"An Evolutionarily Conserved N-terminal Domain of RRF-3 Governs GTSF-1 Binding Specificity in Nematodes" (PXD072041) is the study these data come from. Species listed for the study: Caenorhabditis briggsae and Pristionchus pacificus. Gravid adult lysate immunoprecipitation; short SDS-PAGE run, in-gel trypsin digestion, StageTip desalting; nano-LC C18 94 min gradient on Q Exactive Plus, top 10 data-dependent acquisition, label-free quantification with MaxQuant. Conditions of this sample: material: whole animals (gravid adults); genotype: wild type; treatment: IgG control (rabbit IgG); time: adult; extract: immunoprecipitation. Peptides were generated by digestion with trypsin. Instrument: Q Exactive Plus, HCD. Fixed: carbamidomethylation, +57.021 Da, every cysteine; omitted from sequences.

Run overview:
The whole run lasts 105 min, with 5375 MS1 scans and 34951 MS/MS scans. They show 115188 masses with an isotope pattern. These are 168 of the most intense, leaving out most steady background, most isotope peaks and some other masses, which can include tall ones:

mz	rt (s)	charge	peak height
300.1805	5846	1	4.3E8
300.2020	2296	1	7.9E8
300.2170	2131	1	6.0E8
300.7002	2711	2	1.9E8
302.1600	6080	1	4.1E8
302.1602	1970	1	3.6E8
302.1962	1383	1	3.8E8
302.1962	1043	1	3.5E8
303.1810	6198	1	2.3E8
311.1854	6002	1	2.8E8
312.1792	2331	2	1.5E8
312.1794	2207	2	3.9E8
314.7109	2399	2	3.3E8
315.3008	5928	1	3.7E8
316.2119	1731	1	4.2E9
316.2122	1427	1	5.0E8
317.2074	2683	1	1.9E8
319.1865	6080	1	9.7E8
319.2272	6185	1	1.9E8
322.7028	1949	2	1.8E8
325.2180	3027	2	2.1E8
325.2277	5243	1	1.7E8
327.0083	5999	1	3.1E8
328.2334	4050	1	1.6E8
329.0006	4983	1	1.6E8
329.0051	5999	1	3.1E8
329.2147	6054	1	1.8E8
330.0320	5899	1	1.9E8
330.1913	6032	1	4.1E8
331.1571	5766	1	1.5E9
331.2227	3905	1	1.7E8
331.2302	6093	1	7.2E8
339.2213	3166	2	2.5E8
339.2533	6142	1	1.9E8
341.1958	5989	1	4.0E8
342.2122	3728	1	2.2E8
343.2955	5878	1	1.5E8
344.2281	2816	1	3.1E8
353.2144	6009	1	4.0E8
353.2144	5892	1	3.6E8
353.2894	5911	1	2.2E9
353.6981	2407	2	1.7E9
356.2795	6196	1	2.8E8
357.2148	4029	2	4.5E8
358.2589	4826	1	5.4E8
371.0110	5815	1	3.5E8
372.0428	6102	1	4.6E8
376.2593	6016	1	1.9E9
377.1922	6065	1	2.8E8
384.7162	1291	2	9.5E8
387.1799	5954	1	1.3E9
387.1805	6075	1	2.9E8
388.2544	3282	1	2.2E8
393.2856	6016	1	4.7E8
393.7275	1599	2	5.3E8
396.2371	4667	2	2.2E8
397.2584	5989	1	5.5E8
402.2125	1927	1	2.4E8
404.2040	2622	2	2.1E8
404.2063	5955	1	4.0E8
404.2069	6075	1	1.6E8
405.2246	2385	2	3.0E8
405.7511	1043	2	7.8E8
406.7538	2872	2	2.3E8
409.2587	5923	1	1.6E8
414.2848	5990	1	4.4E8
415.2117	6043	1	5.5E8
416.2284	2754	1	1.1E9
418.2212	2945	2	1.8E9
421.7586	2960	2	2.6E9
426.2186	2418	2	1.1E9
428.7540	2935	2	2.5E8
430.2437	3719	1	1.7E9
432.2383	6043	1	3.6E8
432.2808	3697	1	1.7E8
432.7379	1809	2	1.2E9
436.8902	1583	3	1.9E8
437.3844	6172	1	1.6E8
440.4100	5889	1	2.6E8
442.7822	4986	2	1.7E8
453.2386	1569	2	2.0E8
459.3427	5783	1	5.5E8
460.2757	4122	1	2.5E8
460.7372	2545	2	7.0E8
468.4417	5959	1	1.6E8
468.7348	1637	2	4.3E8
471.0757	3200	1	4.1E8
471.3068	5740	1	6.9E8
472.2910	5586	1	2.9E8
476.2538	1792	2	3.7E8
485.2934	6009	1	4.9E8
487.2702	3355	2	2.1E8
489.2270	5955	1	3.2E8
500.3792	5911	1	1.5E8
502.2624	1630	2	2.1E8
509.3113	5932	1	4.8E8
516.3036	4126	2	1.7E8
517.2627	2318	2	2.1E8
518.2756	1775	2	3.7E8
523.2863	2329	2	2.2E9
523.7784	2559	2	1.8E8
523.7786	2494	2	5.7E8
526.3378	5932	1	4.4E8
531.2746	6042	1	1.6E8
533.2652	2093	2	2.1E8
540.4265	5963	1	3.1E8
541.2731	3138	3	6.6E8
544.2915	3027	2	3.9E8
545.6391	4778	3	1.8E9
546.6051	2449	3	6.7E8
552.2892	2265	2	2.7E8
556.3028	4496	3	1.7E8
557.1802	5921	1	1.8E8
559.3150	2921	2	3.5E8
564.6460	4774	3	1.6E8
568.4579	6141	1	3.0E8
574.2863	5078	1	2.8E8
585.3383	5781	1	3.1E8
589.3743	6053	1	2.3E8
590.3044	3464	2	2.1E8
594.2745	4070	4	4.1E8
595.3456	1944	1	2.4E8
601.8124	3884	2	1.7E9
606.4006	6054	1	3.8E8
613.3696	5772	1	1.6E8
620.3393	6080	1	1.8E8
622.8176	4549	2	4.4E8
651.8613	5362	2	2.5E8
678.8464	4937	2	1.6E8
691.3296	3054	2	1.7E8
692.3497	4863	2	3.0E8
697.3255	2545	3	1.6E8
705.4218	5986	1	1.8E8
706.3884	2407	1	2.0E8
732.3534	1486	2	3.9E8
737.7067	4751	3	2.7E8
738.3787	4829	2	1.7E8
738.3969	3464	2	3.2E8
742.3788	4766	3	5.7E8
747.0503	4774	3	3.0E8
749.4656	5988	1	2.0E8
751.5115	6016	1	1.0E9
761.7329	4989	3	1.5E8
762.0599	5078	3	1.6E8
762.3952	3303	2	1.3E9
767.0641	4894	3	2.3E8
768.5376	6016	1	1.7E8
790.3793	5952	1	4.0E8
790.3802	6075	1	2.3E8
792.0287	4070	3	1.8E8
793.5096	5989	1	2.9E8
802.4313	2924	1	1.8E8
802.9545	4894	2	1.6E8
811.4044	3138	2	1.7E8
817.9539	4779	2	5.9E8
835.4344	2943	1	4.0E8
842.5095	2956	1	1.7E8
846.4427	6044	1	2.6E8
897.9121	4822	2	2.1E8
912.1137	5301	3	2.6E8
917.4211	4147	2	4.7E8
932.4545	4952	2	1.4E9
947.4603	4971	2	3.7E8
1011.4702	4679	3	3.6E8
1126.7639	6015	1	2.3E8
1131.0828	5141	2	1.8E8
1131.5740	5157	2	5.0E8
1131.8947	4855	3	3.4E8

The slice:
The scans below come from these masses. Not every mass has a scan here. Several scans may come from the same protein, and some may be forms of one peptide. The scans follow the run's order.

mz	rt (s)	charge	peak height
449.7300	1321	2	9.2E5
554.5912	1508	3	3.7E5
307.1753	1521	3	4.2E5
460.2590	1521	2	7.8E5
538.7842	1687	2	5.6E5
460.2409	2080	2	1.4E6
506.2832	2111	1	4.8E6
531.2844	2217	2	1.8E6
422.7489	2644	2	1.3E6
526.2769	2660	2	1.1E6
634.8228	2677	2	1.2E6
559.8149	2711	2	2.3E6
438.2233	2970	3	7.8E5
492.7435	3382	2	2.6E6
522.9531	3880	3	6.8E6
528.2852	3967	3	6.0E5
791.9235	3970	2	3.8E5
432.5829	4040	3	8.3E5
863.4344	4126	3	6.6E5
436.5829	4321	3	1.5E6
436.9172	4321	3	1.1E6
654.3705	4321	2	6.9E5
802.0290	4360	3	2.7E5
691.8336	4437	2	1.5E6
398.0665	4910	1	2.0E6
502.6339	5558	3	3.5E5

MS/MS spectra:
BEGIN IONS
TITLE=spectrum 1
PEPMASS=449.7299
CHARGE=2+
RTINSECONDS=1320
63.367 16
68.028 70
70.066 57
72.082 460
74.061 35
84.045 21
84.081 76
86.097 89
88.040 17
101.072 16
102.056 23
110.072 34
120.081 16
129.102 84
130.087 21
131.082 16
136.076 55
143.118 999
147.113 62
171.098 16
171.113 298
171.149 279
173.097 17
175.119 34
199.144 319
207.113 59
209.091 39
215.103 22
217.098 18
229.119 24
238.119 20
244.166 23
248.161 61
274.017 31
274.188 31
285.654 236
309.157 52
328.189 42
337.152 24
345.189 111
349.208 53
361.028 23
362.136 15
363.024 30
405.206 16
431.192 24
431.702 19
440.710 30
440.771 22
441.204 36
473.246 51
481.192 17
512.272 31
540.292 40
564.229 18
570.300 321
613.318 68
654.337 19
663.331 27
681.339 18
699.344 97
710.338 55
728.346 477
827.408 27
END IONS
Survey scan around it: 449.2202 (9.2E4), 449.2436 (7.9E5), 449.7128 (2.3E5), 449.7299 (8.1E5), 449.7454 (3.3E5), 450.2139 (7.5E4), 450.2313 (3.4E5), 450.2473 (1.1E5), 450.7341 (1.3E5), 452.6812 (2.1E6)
Peak identities: 147.113 [y1] | 248.161 [y2] | 349.208 [y3] | 512.272 [y4] | 613.318 [y5] | 728.346 [y6] | 827.408 [y7] | 171.113 [b2] | 129.102 [y1-H2O] | 130.087 [y1-NH3] | 710.338 [y6-H2O] | 405.206 [y7-H2O++] | 143.118 [a2] | 215.103 [internal VD] | 481.192 [internal DTYT] | 72.082 [immonium V] | 74.061 [immonium T] | 84.081 [immonium K-NH3] | 88.040 [immonium D] | 136.076 [immonium Y]
Best hit: AVDTYTTK, 0.99

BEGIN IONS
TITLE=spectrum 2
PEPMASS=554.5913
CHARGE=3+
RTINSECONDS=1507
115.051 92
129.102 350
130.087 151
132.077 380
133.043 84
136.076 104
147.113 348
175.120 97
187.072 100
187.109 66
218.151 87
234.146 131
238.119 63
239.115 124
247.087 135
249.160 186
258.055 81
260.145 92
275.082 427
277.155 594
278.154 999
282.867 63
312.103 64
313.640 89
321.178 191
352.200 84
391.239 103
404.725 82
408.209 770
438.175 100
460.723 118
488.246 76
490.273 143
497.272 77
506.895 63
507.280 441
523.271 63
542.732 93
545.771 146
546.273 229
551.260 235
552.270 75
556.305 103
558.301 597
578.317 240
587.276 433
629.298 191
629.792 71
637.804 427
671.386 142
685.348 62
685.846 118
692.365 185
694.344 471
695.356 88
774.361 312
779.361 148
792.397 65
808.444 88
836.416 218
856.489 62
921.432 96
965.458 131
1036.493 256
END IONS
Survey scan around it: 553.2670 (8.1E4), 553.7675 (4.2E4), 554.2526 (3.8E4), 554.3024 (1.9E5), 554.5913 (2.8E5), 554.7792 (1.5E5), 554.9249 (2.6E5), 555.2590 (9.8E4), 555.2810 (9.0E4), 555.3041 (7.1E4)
Peak identities: 147.113 [y1] | 234.146 [y2] | 321.178 [y3] | 408.209 [y4] | 507.280 [y5] | 578.317 [y6] | 692.365 [y7] | 836.416 [y9] | 965.458 [y10] | 1036.493 [y11] | 587.276 [y12++] | 637.804 [y13++] | 694.344 [y14++] | 774.361 [y15++] | 275.082 [b2] | 313.640 [b5++] | 542.732 [b10++] | 129.102 [y1-H2O] | 130.087 [y1-NH3] | 629.298 [y13-NH3++] | 685.348 [y14-H2O++] | 258.055 [b2-NH3] | 247.087 [a2] | 187.072 [internal EG] | 187.109 [internal VS] | 239.115 [internal TH] | 352.200 [internal ITH] | 133.043 [immonium C(cam)]
Best hit: NCITHAEGSNAVSSSK, 0.99

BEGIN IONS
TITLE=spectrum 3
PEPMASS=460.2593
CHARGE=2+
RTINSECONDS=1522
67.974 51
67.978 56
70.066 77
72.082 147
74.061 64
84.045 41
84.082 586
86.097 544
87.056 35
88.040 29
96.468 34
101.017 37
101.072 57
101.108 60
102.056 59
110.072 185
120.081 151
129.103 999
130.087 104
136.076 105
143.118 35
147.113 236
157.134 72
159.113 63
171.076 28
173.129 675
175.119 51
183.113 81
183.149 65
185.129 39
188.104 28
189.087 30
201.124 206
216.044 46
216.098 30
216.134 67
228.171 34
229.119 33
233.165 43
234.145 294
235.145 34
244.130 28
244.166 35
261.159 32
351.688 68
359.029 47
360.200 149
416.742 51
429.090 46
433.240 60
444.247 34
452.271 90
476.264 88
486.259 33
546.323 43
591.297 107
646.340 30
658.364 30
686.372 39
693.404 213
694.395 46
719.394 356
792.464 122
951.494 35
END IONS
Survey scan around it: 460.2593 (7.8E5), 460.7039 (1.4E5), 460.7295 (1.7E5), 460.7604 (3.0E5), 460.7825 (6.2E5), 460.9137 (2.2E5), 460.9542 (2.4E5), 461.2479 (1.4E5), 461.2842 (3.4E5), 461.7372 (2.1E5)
Peak identities: 147.113 [y1] | 234.145 [y2] | 591.297 [y5] | 719.394 [y6] | 360.200 [y6++] | 416.742 [y7++] | 201.124 [b2] | 444.247 [b4] | 686.372 [b6] | 129.103 [y1-H2O] | 130.087 [y1-NH3] | 216.134 [y2-H2O] | 351.688 [y6-NH3++] | 183.113 [b2-H2O] | 173.129 [a2] | 229.119 [internal DL] | 244.130 [internal KD] | 486.259 [internal KDLE] | 84.045 [immonium E-H2O] | 84.082 [immonium K-NH3] | 86.097 [immonium L/I] | 88.040 [immonium D] | 101.108 [immonium K] | 102.056 [immonium E]
Best hit: SIKDLESK, 0.99

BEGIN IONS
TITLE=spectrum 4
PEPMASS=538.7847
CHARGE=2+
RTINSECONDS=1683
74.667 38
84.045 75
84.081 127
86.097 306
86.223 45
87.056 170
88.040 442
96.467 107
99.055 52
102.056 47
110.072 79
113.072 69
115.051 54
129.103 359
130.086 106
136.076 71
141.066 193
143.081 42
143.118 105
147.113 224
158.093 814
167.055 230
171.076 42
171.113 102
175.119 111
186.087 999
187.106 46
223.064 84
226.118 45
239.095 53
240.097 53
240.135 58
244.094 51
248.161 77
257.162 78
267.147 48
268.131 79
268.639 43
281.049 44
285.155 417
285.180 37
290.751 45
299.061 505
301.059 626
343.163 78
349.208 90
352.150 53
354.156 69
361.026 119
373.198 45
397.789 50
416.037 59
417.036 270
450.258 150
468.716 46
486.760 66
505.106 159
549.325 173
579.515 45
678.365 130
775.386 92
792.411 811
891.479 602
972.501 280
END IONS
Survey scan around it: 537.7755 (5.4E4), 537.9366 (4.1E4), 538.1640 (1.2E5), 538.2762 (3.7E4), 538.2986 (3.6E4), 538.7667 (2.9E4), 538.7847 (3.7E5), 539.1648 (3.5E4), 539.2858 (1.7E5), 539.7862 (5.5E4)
Peak identities: 147.113 [y1] | 248.161 [y2] | 349.208 [y3] | 450.258 [y4] | 549.325 [y5] | 678.365 [y6] | 792.411 [y7] | 891.479 [y8] | 186.087 [b2] | 285.155 [b3] | 129.103 [y1-H2O] | 130.086 [y1-NH3] | 775.386 [y7-NH3] | 267.147 [b3-H2O] | 268.131 [b3-NH3] | 87.056 [a1] | 158.093 [a2] | 257.162 [a3] | 143.118 [internal AV-CO] | 171.113 [internal AV] | 244.094 [internal NE] | 343.163 [internal VNE] | 84.045 [immonium E-H2O] | 84.081 [immonium K-NH3] | 102.056 [immonium E]
Best hit: NAVNEVTTTK, 0.99

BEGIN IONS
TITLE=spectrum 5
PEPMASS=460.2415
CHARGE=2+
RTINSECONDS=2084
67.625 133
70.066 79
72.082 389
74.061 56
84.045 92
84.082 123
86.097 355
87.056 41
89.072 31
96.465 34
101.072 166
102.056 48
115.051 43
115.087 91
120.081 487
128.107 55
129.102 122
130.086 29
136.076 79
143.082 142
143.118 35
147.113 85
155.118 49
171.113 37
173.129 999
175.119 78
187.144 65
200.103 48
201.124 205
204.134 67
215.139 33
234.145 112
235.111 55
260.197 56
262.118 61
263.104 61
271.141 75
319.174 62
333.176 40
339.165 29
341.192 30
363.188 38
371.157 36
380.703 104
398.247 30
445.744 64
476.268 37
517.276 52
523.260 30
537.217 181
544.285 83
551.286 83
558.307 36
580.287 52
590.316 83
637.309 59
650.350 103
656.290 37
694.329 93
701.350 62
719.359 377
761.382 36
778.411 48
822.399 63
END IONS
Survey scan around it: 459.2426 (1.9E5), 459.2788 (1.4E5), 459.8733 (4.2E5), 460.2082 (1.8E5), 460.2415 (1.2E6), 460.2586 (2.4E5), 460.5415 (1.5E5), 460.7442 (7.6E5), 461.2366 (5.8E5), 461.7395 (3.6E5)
Peak identities: 147.113 [y1] | 234.145 [y2] | 363.188 [y3] | 476.268 [y4] | 590.316 [y5] | 719.359 [y6] | 201.124 [b2] | 129.102 [y1-H2O] | 130.086 [y1-NH3] | 701.350 [y6-H2O] | 173.129 [a2] | 84.045 [immonium E-H2O] | 84.082 [immonium K-NH3] | 86.097 [immonium L/I] | 87.056 [immonium N] | 102.056 [immonium E]
Best hit: SIENLESK, 0.99

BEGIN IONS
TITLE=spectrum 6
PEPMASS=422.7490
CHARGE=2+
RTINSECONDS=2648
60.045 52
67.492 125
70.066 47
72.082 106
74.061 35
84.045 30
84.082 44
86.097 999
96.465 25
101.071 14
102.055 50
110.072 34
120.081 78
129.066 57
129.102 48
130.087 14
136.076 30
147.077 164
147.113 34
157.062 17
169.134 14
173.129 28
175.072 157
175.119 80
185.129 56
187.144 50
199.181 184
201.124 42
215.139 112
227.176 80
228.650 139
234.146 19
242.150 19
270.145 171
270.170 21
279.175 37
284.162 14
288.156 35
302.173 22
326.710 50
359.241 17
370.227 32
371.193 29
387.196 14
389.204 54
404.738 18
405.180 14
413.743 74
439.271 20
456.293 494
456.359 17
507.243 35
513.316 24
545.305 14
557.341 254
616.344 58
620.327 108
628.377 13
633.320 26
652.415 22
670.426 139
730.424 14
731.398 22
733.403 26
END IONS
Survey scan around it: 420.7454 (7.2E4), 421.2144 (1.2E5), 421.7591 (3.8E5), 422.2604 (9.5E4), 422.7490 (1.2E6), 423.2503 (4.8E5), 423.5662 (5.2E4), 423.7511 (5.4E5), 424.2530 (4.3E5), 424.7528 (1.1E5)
Peak identities: 175.119 [y1] | 359.241 [y3] | 456.293 [y4] | 228.650 [y4++] | 557.341 [y5] | 279.175 [y5++] | 670.426 [y6] | 175.072 [b2] | 288.156 [b3] | 389.204 [b4] | 439.271 [y4-NH3] | 270.170 [y5-H2O++] | 652.415 [y6-H2O] | 326.710 [y6-H2O++] | 370.227 [y7-H2O++] | 157.062 [b2-H2O] | 270.145 [b3-H2O] | 371.193 [b4-H2O] | 60.045 [a1] | 147.077 [a2] | 413.743 [parent-H2O++] | 173.129 [internal SL-CO] | 185.129 [internal LA] | 187.144 [internal LT-CO] | 201.124 [internal SL] | 215.139 [internal LT] | 284.162 [internal SLT-H2O] | 302.173 [internal SLT] | 70.066 [immonium P] | 74.061 [immonium T] | 86.097 [immonium L/I]
Best hit: SSLTPLAR, 0.99

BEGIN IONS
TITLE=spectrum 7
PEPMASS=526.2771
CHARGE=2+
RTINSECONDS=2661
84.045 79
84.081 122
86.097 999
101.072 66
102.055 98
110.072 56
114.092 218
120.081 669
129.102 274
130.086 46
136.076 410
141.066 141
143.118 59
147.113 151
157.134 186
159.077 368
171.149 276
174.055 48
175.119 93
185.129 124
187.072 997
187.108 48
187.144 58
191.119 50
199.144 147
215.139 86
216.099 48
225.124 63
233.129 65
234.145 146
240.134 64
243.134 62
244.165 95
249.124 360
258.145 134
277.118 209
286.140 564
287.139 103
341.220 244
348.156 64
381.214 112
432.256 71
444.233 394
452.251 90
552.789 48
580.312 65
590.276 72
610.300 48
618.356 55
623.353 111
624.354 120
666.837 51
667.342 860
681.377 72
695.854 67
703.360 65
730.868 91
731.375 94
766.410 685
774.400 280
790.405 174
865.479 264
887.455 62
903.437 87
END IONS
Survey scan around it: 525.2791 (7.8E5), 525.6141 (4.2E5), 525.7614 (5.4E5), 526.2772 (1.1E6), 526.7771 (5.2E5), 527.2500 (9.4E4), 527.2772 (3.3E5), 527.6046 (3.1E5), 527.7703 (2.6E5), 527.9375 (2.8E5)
Peak identities: 147.113 [y1] | 234.145 [y2] | 381.214 [y3] | 452.251 [y4] | 580.312 [y5] | 667.342 [y6] | 766.410 [y7] | 865.479 [y8] | 187.072 [b2] | 286.140 [b3] | 129.102 [y1-H2O] | 130.086 [y1-NH3] | 159.077 [a2] | 258.145 [a3] | 171.149 [internal VV-CO] | 187.108 [internal VS] | 199.144 [internal VV] | 216.099 [internal SQ] | 84.045 [immonium E-H2O] | 84.081 [immonium K-NH3] | 101.072 [immonium Q] | 102.055 [immonium E] | 120.081 [immonium F]
Best hit: GEVVSQAFSK, 0.99

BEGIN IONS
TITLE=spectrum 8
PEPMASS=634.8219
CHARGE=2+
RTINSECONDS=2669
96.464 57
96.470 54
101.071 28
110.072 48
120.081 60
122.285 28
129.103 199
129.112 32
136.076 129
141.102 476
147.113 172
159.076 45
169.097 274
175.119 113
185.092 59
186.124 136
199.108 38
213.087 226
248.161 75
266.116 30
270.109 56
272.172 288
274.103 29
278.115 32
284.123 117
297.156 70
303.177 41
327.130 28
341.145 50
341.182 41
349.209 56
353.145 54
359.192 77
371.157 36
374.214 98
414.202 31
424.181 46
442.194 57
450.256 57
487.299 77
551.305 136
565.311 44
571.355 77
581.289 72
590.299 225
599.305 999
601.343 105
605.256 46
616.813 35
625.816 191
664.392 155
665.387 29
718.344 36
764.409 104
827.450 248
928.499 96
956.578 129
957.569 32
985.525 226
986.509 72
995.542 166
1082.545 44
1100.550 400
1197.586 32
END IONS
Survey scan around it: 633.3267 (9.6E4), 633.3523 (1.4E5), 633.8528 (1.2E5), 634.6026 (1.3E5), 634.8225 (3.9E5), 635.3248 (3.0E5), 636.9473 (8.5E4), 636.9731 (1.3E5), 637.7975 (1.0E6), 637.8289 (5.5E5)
Peak identities: 147.113 [y1] | 248.161 [y2] | 349.209 [y3] | 450.256 [y4] | 551.305 [y5] | 664.392 [y6] | 827.450 [y7] | 928.499 [y8] | 985.525 [y9] | 1100.550 [y10] | 599.305 [y11++] | 169.097 [b2] | 284.123 [b3] | 341.145 [b4] | 442.194 [b5] | 605.256 [b6] | 718.344 [b7] | 129.103 [y1-H2O] | 1082.545 [y10-H2O] | 590.299 [y11-H2O++] | 266.116 [b3-H2O] | 424.181 [b5-H2O] | 141.102 [a2] | 414.202 [a5] | 625.816 [parent-H2O++] | 159.076 [internal GT] | 185.092 [internal PD-CO] | 213.087 [internal PD] | 270.109 [internal PDG] | 274.103 [internal DGT] | 371.157 [internal PDGT] | 136.076 [immonium Y]
Best hit: APDGTYLTTTTK, 0.99

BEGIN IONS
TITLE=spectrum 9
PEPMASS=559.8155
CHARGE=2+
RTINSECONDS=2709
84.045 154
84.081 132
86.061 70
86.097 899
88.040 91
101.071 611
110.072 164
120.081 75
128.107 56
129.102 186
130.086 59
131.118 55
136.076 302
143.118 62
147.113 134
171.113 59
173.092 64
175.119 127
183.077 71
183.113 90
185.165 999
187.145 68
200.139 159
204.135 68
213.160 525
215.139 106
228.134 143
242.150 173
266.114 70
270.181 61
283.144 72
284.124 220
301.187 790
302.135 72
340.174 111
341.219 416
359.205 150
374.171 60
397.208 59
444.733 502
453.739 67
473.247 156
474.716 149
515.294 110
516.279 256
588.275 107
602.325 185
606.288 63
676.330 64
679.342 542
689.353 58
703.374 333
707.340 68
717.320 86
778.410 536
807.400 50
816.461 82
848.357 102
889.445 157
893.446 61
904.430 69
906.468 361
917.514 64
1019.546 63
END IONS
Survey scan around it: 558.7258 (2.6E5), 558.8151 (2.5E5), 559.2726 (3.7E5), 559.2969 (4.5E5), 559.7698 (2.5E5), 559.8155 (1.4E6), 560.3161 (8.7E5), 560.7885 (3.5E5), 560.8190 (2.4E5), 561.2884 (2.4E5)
Peak identities: 147.113 [y1] | 204.135 [y2] | 301.187 [y3] | 516.279 [y5] | 679.342 [y6] | 340.174 [y6++] | 778.410 [y7] | 906.468 [y8] | 453.739 [y8++] | 1019.546 [y9] | 213.160 [b2] | 341.219 [b3] | 129.102 [y1-H2O] | 130.086 [y1-NH3] | 889.445 [y8-NH3] | 444.733 [y8-H2O++] | 185.165 [a2] | 200.139 [internal QV-CO] | 228.134 [internal QV] | 242.150 [internal LQ] | 84.045 [immonium Q-NH3] | 84.081 [immonium K-NH3] | 86.097 [immonium L/I] | 101.071 [immonium Q] | 136.076 [immonium Y]
Best hit: VLQVYSQPGK, 0.99
Further peaks fit a co-eluting peptide: LGVMEDPSNR (2+), giving 171.113 [b2] | 175.119 [y1] | 270.181 [b3] | 473.247 [y4] | 588.275 [y5] | 717.320 [y6] | 848.357 [y7]

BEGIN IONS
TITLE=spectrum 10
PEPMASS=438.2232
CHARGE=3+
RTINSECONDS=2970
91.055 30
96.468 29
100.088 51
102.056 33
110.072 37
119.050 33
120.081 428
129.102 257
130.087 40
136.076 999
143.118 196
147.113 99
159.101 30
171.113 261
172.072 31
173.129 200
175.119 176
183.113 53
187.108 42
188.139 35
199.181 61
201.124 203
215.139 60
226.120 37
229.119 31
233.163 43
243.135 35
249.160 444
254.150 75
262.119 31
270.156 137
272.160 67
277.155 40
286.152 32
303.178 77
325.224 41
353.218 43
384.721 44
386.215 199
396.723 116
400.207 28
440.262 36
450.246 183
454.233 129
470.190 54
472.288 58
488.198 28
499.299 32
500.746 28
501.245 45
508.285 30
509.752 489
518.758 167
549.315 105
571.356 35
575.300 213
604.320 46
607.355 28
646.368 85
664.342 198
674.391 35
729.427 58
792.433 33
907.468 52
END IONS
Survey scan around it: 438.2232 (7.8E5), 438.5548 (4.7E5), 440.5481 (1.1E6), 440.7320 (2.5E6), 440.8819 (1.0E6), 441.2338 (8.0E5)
Peak identities: 175.119 [y1] | 303.178 [y2] | 450.246 [y3] | 549.315 [y4] | 664.342 [y5] | 792.433 [y6] | 396.723 [y6++] | 907.468 [y7] | 454.233 [y7++] | 518.758 [y8++] | 575.300 [y9++] | 277.155 [b2] | 286.152 [y2-NH3] | 509.752 [y8-H2O++] | 249.160 [a2] | 215.139 [internal IE-CO] | 243.135 [internal IE] | 488.198 [internal EDKD] | 102.056 [immonium E] | 120.081 [immonium F] | 136.076 [immonium Y]
Best hit: YIEDKDVFQR, 0.99

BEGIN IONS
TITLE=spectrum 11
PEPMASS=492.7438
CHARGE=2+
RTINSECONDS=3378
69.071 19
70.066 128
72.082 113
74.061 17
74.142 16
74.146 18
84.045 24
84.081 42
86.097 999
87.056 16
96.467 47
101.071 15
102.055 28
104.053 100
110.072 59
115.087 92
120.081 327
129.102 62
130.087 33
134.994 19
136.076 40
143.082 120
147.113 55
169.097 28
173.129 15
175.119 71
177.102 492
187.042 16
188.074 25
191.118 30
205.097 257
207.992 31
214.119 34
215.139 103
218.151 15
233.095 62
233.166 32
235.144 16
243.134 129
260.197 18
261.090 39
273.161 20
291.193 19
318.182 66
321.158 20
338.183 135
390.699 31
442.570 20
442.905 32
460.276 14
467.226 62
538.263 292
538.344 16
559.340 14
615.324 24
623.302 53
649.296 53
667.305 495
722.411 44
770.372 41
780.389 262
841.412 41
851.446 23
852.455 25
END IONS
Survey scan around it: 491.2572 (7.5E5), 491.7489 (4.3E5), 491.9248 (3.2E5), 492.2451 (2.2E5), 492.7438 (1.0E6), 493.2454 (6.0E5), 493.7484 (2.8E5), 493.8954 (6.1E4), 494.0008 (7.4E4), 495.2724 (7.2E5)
Peak identities: 175.119 [y1] | 338.183 [y2] | 467.226 [y3] | 538.263 [y4] | 667.305 [y5] | 780.389 [y6] | 390.699 [y6++] | 205.097 [b2] | 318.182 [b3] | 321.158 [y2-NH3] | 649.296 [y5-H2O] | 177.102 [a2] | 215.139 [internal IE-CO] | 243.134 [internal IE] | 84.045 [immonium E-H2O] | 86.097 [immonium L/I] | 102.055 [immonium E] | 120.081 [immonium F] | 136.076 [immonium Y]
Best hit: GFIEAEYR, 0.99

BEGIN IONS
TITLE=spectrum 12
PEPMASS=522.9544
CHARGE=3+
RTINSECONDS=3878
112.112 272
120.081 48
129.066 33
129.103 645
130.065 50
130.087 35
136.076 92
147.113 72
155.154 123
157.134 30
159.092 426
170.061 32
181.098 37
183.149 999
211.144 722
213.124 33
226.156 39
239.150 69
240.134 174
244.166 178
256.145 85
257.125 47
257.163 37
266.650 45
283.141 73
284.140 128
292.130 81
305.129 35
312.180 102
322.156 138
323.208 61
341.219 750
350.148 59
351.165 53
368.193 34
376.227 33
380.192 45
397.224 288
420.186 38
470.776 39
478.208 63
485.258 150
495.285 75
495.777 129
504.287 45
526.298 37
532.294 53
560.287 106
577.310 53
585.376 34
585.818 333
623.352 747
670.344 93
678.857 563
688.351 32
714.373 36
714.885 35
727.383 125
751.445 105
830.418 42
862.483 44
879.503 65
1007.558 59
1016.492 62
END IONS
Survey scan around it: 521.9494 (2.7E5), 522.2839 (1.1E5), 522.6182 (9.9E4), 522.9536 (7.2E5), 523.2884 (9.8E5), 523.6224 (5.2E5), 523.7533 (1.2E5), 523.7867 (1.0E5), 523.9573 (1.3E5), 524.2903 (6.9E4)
Peak identities: 147.113 [y1] | 244.166 [y2] | 341.219 [y3] | 526.298 [y5] | 623.352 [y6] | 312.180 [y6++] | 751.445 [y7] | 376.227 [y7++] | 879.503 [y8] | 1007.558 [y9] | 504.287 [y9++] | 714.373 [y12++] | 560.287 [b4] | 688.351 [b5] | 129.103 [y1-H2O] | 130.087 [y1-NH3] | 226.156 [y2-H2O] | 323.208 [y3-H2O] | 862.483 [y8-NH3] | 495.777 [y9-NH3++] | 670.344 [b5-H2O] | 112.112 [a1] | 532.294 [a4] | 283.141 [internal PGQ] | 380.192 [internal PGQP] | 120.081 [immonium F] | 159.092 [immonium W]
Best hit: (+26)-LSWFQQKPGQPPK, 0.75

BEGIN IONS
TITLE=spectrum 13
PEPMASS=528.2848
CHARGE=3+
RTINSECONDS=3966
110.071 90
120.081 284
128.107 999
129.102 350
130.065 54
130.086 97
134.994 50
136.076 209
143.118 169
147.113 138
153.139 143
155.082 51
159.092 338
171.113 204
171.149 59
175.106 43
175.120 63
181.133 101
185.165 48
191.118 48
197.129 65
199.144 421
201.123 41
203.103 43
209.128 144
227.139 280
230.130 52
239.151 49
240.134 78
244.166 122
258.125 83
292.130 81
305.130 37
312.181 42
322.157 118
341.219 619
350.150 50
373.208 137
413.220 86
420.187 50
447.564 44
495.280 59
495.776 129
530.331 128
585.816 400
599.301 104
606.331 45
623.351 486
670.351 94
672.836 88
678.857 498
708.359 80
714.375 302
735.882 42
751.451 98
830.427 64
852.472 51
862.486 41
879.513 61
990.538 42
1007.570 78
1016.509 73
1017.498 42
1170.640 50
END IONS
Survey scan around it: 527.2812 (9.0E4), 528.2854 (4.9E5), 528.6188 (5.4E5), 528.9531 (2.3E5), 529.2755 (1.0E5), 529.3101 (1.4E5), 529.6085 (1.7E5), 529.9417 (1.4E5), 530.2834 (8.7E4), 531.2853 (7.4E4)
Peak identities: 147.113 [y1] | 244.166 [y2] | 341.219 [y3] | 171.113 [y3++] | 623.351 [y6] | 312.181 [y6++] | 751.451 [y7] | 879.513 [y8] | 1007.570 [y9] | 714.375 [y12++] | 670.351 [b11++] | 129.102 [y1-H2O] | 130.086 [y1-NH3] | 227.139 [y2-NH3] | 606.331 [y6-NH3] | 862.486 [y8-NH3] | 990.538 [y9-NH3] | 495.776 [y9-NH3++] | 128.107 [a1] | 155.082 [internal PG] | 120.081 [immonium F] | 159.092 [immonium W]
Best hit: (ac)-LSWFQQKPGQPPK, 0.85

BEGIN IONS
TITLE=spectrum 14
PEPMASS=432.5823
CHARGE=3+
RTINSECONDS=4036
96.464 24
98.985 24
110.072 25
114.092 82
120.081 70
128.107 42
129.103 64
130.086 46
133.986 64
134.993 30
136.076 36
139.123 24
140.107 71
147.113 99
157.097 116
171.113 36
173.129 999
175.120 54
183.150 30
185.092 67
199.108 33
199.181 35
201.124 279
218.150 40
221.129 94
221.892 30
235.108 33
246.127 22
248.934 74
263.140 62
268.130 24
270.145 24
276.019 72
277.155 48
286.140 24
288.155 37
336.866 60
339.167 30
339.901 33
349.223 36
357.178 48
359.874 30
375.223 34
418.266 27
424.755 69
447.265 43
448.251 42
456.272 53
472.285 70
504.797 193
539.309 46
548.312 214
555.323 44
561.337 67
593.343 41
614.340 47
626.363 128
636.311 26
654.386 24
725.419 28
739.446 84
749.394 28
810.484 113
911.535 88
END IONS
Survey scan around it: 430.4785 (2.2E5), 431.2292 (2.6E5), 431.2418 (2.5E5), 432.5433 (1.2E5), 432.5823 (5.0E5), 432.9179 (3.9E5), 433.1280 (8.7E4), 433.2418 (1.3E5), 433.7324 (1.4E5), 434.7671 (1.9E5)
Peak identities: 147.113 [y1] | 218.150 [y2] | 418.266 [y4] | 555.323 [y5] | 626.363 [y6] | 739.446 [y7] | 810.484 [y8] | 911.535 [y9] | 456.272 [y9++] | 504.797 [y10++] | 336.866 [y10+++] | 548.312 [y11++] | 201.124 [b2] | 288.155 [b3] | 129.103 [y1-H2O] | 130.086 [y1-NH3] | 447.265 [y9-H2O++] | 539.309 [y11-H2O++] | 270.145 [b3-H2O] | 173.129 [a2] | 157.097 [internal SP-CO] | 171.113 [internal PT-CO] | 185.092 [internal SP] | 199.108 [internal PT] | 268.130 [internal SPT-H2O] | 286.140 [internal SPT] | 357.178 [internal SPTA] | 110.072 [immonium H]
Best hit: SISPTAIAHSLAK, 0.99

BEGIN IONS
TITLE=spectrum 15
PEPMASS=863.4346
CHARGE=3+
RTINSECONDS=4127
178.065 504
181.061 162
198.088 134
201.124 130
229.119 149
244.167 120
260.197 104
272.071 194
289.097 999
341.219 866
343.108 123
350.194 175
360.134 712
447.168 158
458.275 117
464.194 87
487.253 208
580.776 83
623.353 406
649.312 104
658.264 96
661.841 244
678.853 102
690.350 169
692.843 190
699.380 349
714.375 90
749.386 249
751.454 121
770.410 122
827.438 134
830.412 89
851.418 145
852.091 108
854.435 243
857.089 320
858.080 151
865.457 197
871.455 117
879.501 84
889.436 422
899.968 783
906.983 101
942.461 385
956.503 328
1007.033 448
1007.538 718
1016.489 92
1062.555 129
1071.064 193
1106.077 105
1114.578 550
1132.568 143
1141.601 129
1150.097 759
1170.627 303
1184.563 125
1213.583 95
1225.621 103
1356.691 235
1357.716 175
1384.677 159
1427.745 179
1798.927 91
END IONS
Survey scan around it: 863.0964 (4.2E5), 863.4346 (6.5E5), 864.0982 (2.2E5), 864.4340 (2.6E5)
Peak identities: none made
Best hit: none found

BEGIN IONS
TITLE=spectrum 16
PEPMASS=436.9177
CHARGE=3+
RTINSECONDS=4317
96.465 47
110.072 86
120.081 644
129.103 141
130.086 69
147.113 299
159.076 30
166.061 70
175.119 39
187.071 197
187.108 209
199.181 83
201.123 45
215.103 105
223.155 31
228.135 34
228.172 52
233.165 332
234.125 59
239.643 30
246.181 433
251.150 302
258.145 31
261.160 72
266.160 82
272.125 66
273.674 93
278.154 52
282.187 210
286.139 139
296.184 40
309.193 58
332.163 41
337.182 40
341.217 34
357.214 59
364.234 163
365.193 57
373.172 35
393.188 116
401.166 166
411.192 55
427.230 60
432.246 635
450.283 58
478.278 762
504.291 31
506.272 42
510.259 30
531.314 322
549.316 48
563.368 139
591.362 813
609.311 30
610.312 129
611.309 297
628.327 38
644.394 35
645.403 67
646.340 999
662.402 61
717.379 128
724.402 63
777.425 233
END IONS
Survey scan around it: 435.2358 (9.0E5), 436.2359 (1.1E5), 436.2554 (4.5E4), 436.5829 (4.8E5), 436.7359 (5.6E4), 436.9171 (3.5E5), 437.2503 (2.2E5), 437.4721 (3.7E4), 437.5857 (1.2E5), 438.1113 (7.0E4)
Peak identities: 147.113 [y1] | 246.181 [y2] | 432.246 [y4] | 531.314 [y5] | 266.160 [y5++] | 646.340 [y6] | 717.379 [y7] | 251.150 [b2] | 364.234 [b3] | 478.278 [b4] | 239.643 [b4++] | 591.362 [b5] | 296.184 [b5++] | 662.402 [b6] | 777.425 [b7] | 129.103 [y1-H2O] | 130.086 [y1-NH3] | 228.172 [y2-H2O] | 357.214 [y3-H2O] | 628.327 [y6-H2O] | 644.394 [b6-H2O] | 223.155 [a2] | 450.283 [a4] | 563.368 [a5] | 159.076 [internal AD-CO] | 187.071 [internal AD] | 187.108 [internal DV-CO] | 215.103 [internal DV] | 228.135 [internal LN] | 272.125 [internal DVG] | 286.139 [internal ADV] | 341.217 [internal LNL] | 365.193 [internal HLN] | 401.166 [internal DVGE] | 110.072 [immonium H] | 645.403 [b6-H2O isotope]
Best hit: IHLNLADVGEVK selected as M+1, 0.99

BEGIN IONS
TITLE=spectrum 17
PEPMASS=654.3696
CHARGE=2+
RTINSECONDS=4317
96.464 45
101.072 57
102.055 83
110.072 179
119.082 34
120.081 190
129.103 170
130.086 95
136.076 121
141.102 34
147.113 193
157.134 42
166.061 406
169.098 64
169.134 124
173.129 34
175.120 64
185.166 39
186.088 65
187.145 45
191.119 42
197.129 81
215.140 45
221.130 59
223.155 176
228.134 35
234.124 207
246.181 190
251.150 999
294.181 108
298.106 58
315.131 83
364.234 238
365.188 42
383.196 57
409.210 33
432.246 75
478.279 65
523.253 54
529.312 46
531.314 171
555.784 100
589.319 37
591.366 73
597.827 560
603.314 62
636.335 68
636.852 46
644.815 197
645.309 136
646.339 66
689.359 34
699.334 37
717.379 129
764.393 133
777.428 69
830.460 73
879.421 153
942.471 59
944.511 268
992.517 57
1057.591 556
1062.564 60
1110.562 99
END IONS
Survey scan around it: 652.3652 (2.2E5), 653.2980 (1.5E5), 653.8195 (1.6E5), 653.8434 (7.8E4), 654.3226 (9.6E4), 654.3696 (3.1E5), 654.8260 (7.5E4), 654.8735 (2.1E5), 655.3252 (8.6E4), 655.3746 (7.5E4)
Peak identities: 147.113 [y1] | 246.181 [y2] | 432.246 [y4] | 531.314 [y5] | 646.339 [y6] | 717.379 [y7] | 830.460 [y8] | 944.511 [y9] | 1057.591 [y10] | 597.827 [y11++] | 251.150 [b2] | 364.234 [b3] | 478.279 [b4] | 591.366 [b5] | 777.428 [b7] | 1062.564 [b10] | 129.103 [y1-H2O] | 130.086 [y1-NH3] | 589.319 [y11-NH3++] | 223.155 [a2] | 228.134 [internal LN] | 102.055 [immonium E] | 110.072 [immonium H]
Best hit: IHLNLADVGEVK, 0.99

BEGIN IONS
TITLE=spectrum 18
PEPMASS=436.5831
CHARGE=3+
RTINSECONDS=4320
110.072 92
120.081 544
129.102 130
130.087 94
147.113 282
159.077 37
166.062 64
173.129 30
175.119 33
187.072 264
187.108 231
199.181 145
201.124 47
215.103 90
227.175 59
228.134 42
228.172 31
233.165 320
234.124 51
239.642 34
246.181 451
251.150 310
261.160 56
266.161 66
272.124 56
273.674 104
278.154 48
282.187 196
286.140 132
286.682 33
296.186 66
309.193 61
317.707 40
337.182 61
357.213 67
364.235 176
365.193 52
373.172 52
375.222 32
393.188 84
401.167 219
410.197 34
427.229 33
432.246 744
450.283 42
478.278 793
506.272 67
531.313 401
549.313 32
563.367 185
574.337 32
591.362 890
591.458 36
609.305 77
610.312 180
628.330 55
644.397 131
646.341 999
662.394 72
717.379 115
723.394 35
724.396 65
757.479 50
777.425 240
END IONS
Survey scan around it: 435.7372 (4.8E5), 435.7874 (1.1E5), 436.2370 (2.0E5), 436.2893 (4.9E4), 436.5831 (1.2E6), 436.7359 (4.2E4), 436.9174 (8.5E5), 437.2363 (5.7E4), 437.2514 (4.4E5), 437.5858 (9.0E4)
The same neutral mass as scan 17, at another charge and at about the same time. Recurring here: scan 17's b5, b7, y1, y2, y4, y5, y6 and y7.
Peak identities: 147.113 [y1] | 246.181 [y2] | 375.222 [y3] | 432.246 [y4] | 531.313 [y5] | 266.161 [y5++] | 646.341 [y6] | 717.379 [y7] | 251.150 [b2] | 364.235 [b3] | 478.278 [b4] | 239.642 [b4++] | 591.362 [b5] | 296.186 [b5++] | 662.394 [b6] | 777.425 [b7] | 129.102 [y1-H2O] | 130.087 [y1-NH3] | 228.172 [y2-H2O] | 357.213 [y3-H2O] | 628.330 [y6-H2O] | 574.337 [b5-NH3] | 450.283 [a4] | 563.367 [a5] | 159.077 [internal AD-CO] | 187.072 [internal AD] | 187.108 [internal DV-CO] | 215.103 [internal DV] | 228.134 [internal LN] | 272.124 [internal DVG] | 286.140 [internal ADV] | 365.193 [internal HLN] | 401.167 [internal DVGE] | 110.072 [immonium H]
Best hit: IHLNLADVGEVK, 0.99

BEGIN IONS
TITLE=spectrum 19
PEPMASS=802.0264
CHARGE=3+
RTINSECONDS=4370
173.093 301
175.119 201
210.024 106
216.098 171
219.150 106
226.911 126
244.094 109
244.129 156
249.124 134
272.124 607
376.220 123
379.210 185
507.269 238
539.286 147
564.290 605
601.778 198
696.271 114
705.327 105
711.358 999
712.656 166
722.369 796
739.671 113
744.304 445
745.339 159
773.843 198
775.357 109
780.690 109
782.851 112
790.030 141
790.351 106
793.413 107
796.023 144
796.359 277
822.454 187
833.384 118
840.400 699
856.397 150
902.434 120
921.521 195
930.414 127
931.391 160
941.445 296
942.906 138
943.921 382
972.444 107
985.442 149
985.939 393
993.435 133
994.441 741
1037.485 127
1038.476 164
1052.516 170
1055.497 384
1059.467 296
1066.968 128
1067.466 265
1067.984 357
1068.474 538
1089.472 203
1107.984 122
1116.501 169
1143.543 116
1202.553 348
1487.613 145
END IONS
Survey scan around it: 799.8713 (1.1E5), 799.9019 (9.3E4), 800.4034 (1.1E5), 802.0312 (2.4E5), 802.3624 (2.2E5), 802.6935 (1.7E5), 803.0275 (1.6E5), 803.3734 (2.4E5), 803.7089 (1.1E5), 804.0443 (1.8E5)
Peak identities: 175.119 [y1] | 379.210 [y3] | 507.269 [y5] | 564.290 [y6] | 711.358 [y7] | 840.400 [y8] | 941.445 [y9] | 1055.497 [y10] | 1116.501 [y20++] | 173.093 [b2] | 1089.472 [b10] | 1202.553 [b11] | 601.778 [b11++] | 782.851 [b14++] | 1037.485 [y10-H2O] | 1038.476 [y10-NH3] | 1107.984 [y20-NH3++] | 773.843 [b14-H2O++] | 796.023 [parent-H2O+++] | 796.359 [parent-NH3+++] | 216.098 [internal NT] | 244.094 [internal NE] | 244.129 [internal DK]
Best hit: TANETDKVDDLM(ox)NTEFGGAGFR, 0.99

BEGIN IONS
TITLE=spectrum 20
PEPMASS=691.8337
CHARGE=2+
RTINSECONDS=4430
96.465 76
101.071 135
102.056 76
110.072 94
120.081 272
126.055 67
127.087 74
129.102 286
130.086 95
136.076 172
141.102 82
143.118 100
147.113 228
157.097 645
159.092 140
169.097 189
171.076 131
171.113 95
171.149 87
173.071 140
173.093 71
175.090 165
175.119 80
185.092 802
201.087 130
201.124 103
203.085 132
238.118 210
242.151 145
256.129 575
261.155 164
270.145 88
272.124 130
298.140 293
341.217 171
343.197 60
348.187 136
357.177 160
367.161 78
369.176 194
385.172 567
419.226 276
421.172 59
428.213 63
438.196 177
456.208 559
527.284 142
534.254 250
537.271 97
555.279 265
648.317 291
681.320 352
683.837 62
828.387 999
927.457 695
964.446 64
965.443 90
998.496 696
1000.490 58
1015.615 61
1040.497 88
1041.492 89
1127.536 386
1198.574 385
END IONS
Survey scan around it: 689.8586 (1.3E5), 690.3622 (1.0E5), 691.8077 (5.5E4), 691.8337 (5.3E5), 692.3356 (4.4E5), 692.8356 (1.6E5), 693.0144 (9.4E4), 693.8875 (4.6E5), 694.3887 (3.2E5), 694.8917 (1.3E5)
Peak identities: 147.113 [y1] | 261.155 [y2] | 348.187 [y3] | 419.226 [y4] | 534.254 [y5] | 681.320 [y6] | 828.387 [y7] | 927.457 [y8] | 998.496 [y9] | 1127.536 [y10] | 1198.574 [y11] | 648.317 [y12++] | 185.092 [b2] | 256.129 [b3] | 385.172 [b4] | 456.208 [b5] | 555.279 [b6] | 964.446 [b9] | 129.102 [y1-H2O] | 130.086 [y1-NH3] | 238.118 [b3-H2O] | 367.161 [b4-H2O] | 438.196 [b5-H2O] | 537.271 [b6-H2O] | 157.097 [a2] | 357.177 [a4] | 428.213 [a5] | 527.284 [a6] | 141.102 [internal PA-CO] | 143.118 [internal AV-CO] | 169.097 [internal PA] | 171.113 [internal AV] | 173.093 [internal AE-CO] | 201.087 [internal AE] | 272.124 [internal AEA] | 298.140 [internal PAE] | 369.176 [internal PAEA] | 421.172 [internal FDAS] | 102.056 [immonium E] | 120.081 [immonium F]
Best hit: SPAEAVFFDASNK, 0.99

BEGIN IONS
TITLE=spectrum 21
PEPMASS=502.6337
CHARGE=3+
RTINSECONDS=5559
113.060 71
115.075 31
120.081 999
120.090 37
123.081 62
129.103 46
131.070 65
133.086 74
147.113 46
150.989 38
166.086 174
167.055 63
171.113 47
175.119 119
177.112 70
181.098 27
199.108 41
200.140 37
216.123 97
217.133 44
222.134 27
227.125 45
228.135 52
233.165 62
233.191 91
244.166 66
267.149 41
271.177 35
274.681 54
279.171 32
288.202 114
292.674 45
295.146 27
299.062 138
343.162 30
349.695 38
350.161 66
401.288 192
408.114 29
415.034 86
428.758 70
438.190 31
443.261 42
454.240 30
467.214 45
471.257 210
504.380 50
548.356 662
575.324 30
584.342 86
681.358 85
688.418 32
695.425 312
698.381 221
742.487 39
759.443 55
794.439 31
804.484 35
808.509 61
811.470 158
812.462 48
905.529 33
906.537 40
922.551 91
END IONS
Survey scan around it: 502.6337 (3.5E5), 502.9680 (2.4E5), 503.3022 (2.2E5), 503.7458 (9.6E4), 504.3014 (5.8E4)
Peak identities: 175.119 [y1] | 288.202 [y2] | 401.288 [y3] | 548.356 [y4] | 274.681 [y4++] | 695.425 [y5] | 808.509 [y6] | 922.551 [y7] | 471.257 [b4] | 584.342 [b5] | 292.674 [b5++] | 698.381 [b6] | 349.695 [b6++] | 811.470 [b7] | 271.177 [y2-NH3] | 905.529 [y7-NH3] | 227.125 [b4-H2O++] | 681.358 [b6-NH3] | 794.439 [b7-NH3] | 443.261 [a4] | 200.140 [internal NI-CO] | 228.135 [internal NI] | 267.149 [internal FF-CO] | 295.146 [internal FF] | 343.162 [internal DNI] | 120.081 [immonium F]
Best hit: KDNIINLFFILR, 0.99

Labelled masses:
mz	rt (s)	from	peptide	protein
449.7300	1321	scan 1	AVDTYTTK	MARVEL domain-containing protein (A0A2A6CIF0)
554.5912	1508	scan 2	NCITHAEGSNAVSSSK	Anaphase-promoting complex subunit 3 protein (A0A2A6BQI2)
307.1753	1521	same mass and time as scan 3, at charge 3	SIKDLESK	a variant or close relative of DUF7064 domain-containing protein (A0A2A6BWZ7)
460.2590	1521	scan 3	SIKDLESK	a variant or close relative of DUF7064 domain-containing protein (A0A2A6BWZ7)
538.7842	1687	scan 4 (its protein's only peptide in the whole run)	NAVNEVTTTK	Sup-1 (A0A2A6CQY8) (rests on one peptide)
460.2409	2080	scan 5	SIENLESK	DUF7064 domain-containing protein (A0A2A6BWZ7)
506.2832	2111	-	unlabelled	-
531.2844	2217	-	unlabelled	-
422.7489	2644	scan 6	SSLTPLAR	Anaphase-promoting complex subunit 3 protein (A0A2A6BQI2)
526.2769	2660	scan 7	GEVVSQAFSK	Anaphase-promoting complex subunit 3 protein (A0A2A6BQI2)
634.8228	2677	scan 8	APDGTYLTTTTK	MARVEL domain-containing protein (A0A2A6CIF0)
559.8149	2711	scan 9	VLQVYSQPGK	DUF7064 domain-containing protein (A0A2A6BWZ7)
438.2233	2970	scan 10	YIEDKDVFQR	Anaphase-promoting complex subunit 3 protein (A0A2A6BQI2)
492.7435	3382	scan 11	GFIEAEYR	DUF7064 domain-containing protein (A0A2A6BWZ7)
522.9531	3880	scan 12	(+26)-LSWFQQKPGQPPK (uncertain)	-
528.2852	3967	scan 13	(ac)-LSWFQQKPGQPPK	-
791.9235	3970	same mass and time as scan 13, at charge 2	(ac)-LSWFQQKPGQPPK	-
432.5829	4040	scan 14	SISPTAIAHSLAK	DUF7064 domain-containing protein (A0A2A6BWZ7)
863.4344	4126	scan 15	unlabelled	-
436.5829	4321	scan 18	IHLNLADVGEVK	DUF7064 domain-containing protein (A0A2A6BWZ7)
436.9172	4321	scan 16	IHLNLADVGEVK selected as M+1	DUF7064 domain-containing protein (A0A2A6BWZ7)
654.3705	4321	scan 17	IHLNLADVGEVK	DUF7064 domain-containing protein (A0A2A6BWZ7)
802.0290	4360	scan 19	TANETDKVDDLM(ox)NTEFGGAGFR	DUF7064 domain-containing protein (A0A2A6BWZ7)
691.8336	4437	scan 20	SPAEAVFFDASNK	DUF7064 domain-containing protein (A0A2A6BWZ7)
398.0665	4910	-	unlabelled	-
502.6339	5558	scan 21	KDNIINLFFILR	a variant or close relative of DUF7064 domain-containing protein (A0A2A6BWZ7)

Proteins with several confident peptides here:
- Scans 1 and 8: 2 peptides of MARVEL domain-containing protein (WBGene00278540, A0A2A6CIF0, Pristionchus pacificus). These scans cover residues 2-21 of its 196 residues.
- Scans 2, 6, 7 and 10: 4 peptides of Anaphase-promoting complex subunit 3 protein (WBGene00092124, A0A2A6BQI2, Pristionchus pacificus). These scans cover residues 1539-1546, 1663-1678, 1716-1725 and 1851-1860 of its 2036 residues.
- Scans 3, 5, 9, 11, 14, 16, 17, 18, 19, 20 and 21: 9 peptides of DUF7064 domain-containing protein (WBGene00280939, A0A2A6BWZ7, Pristionchus pacificus) or of its close relatives.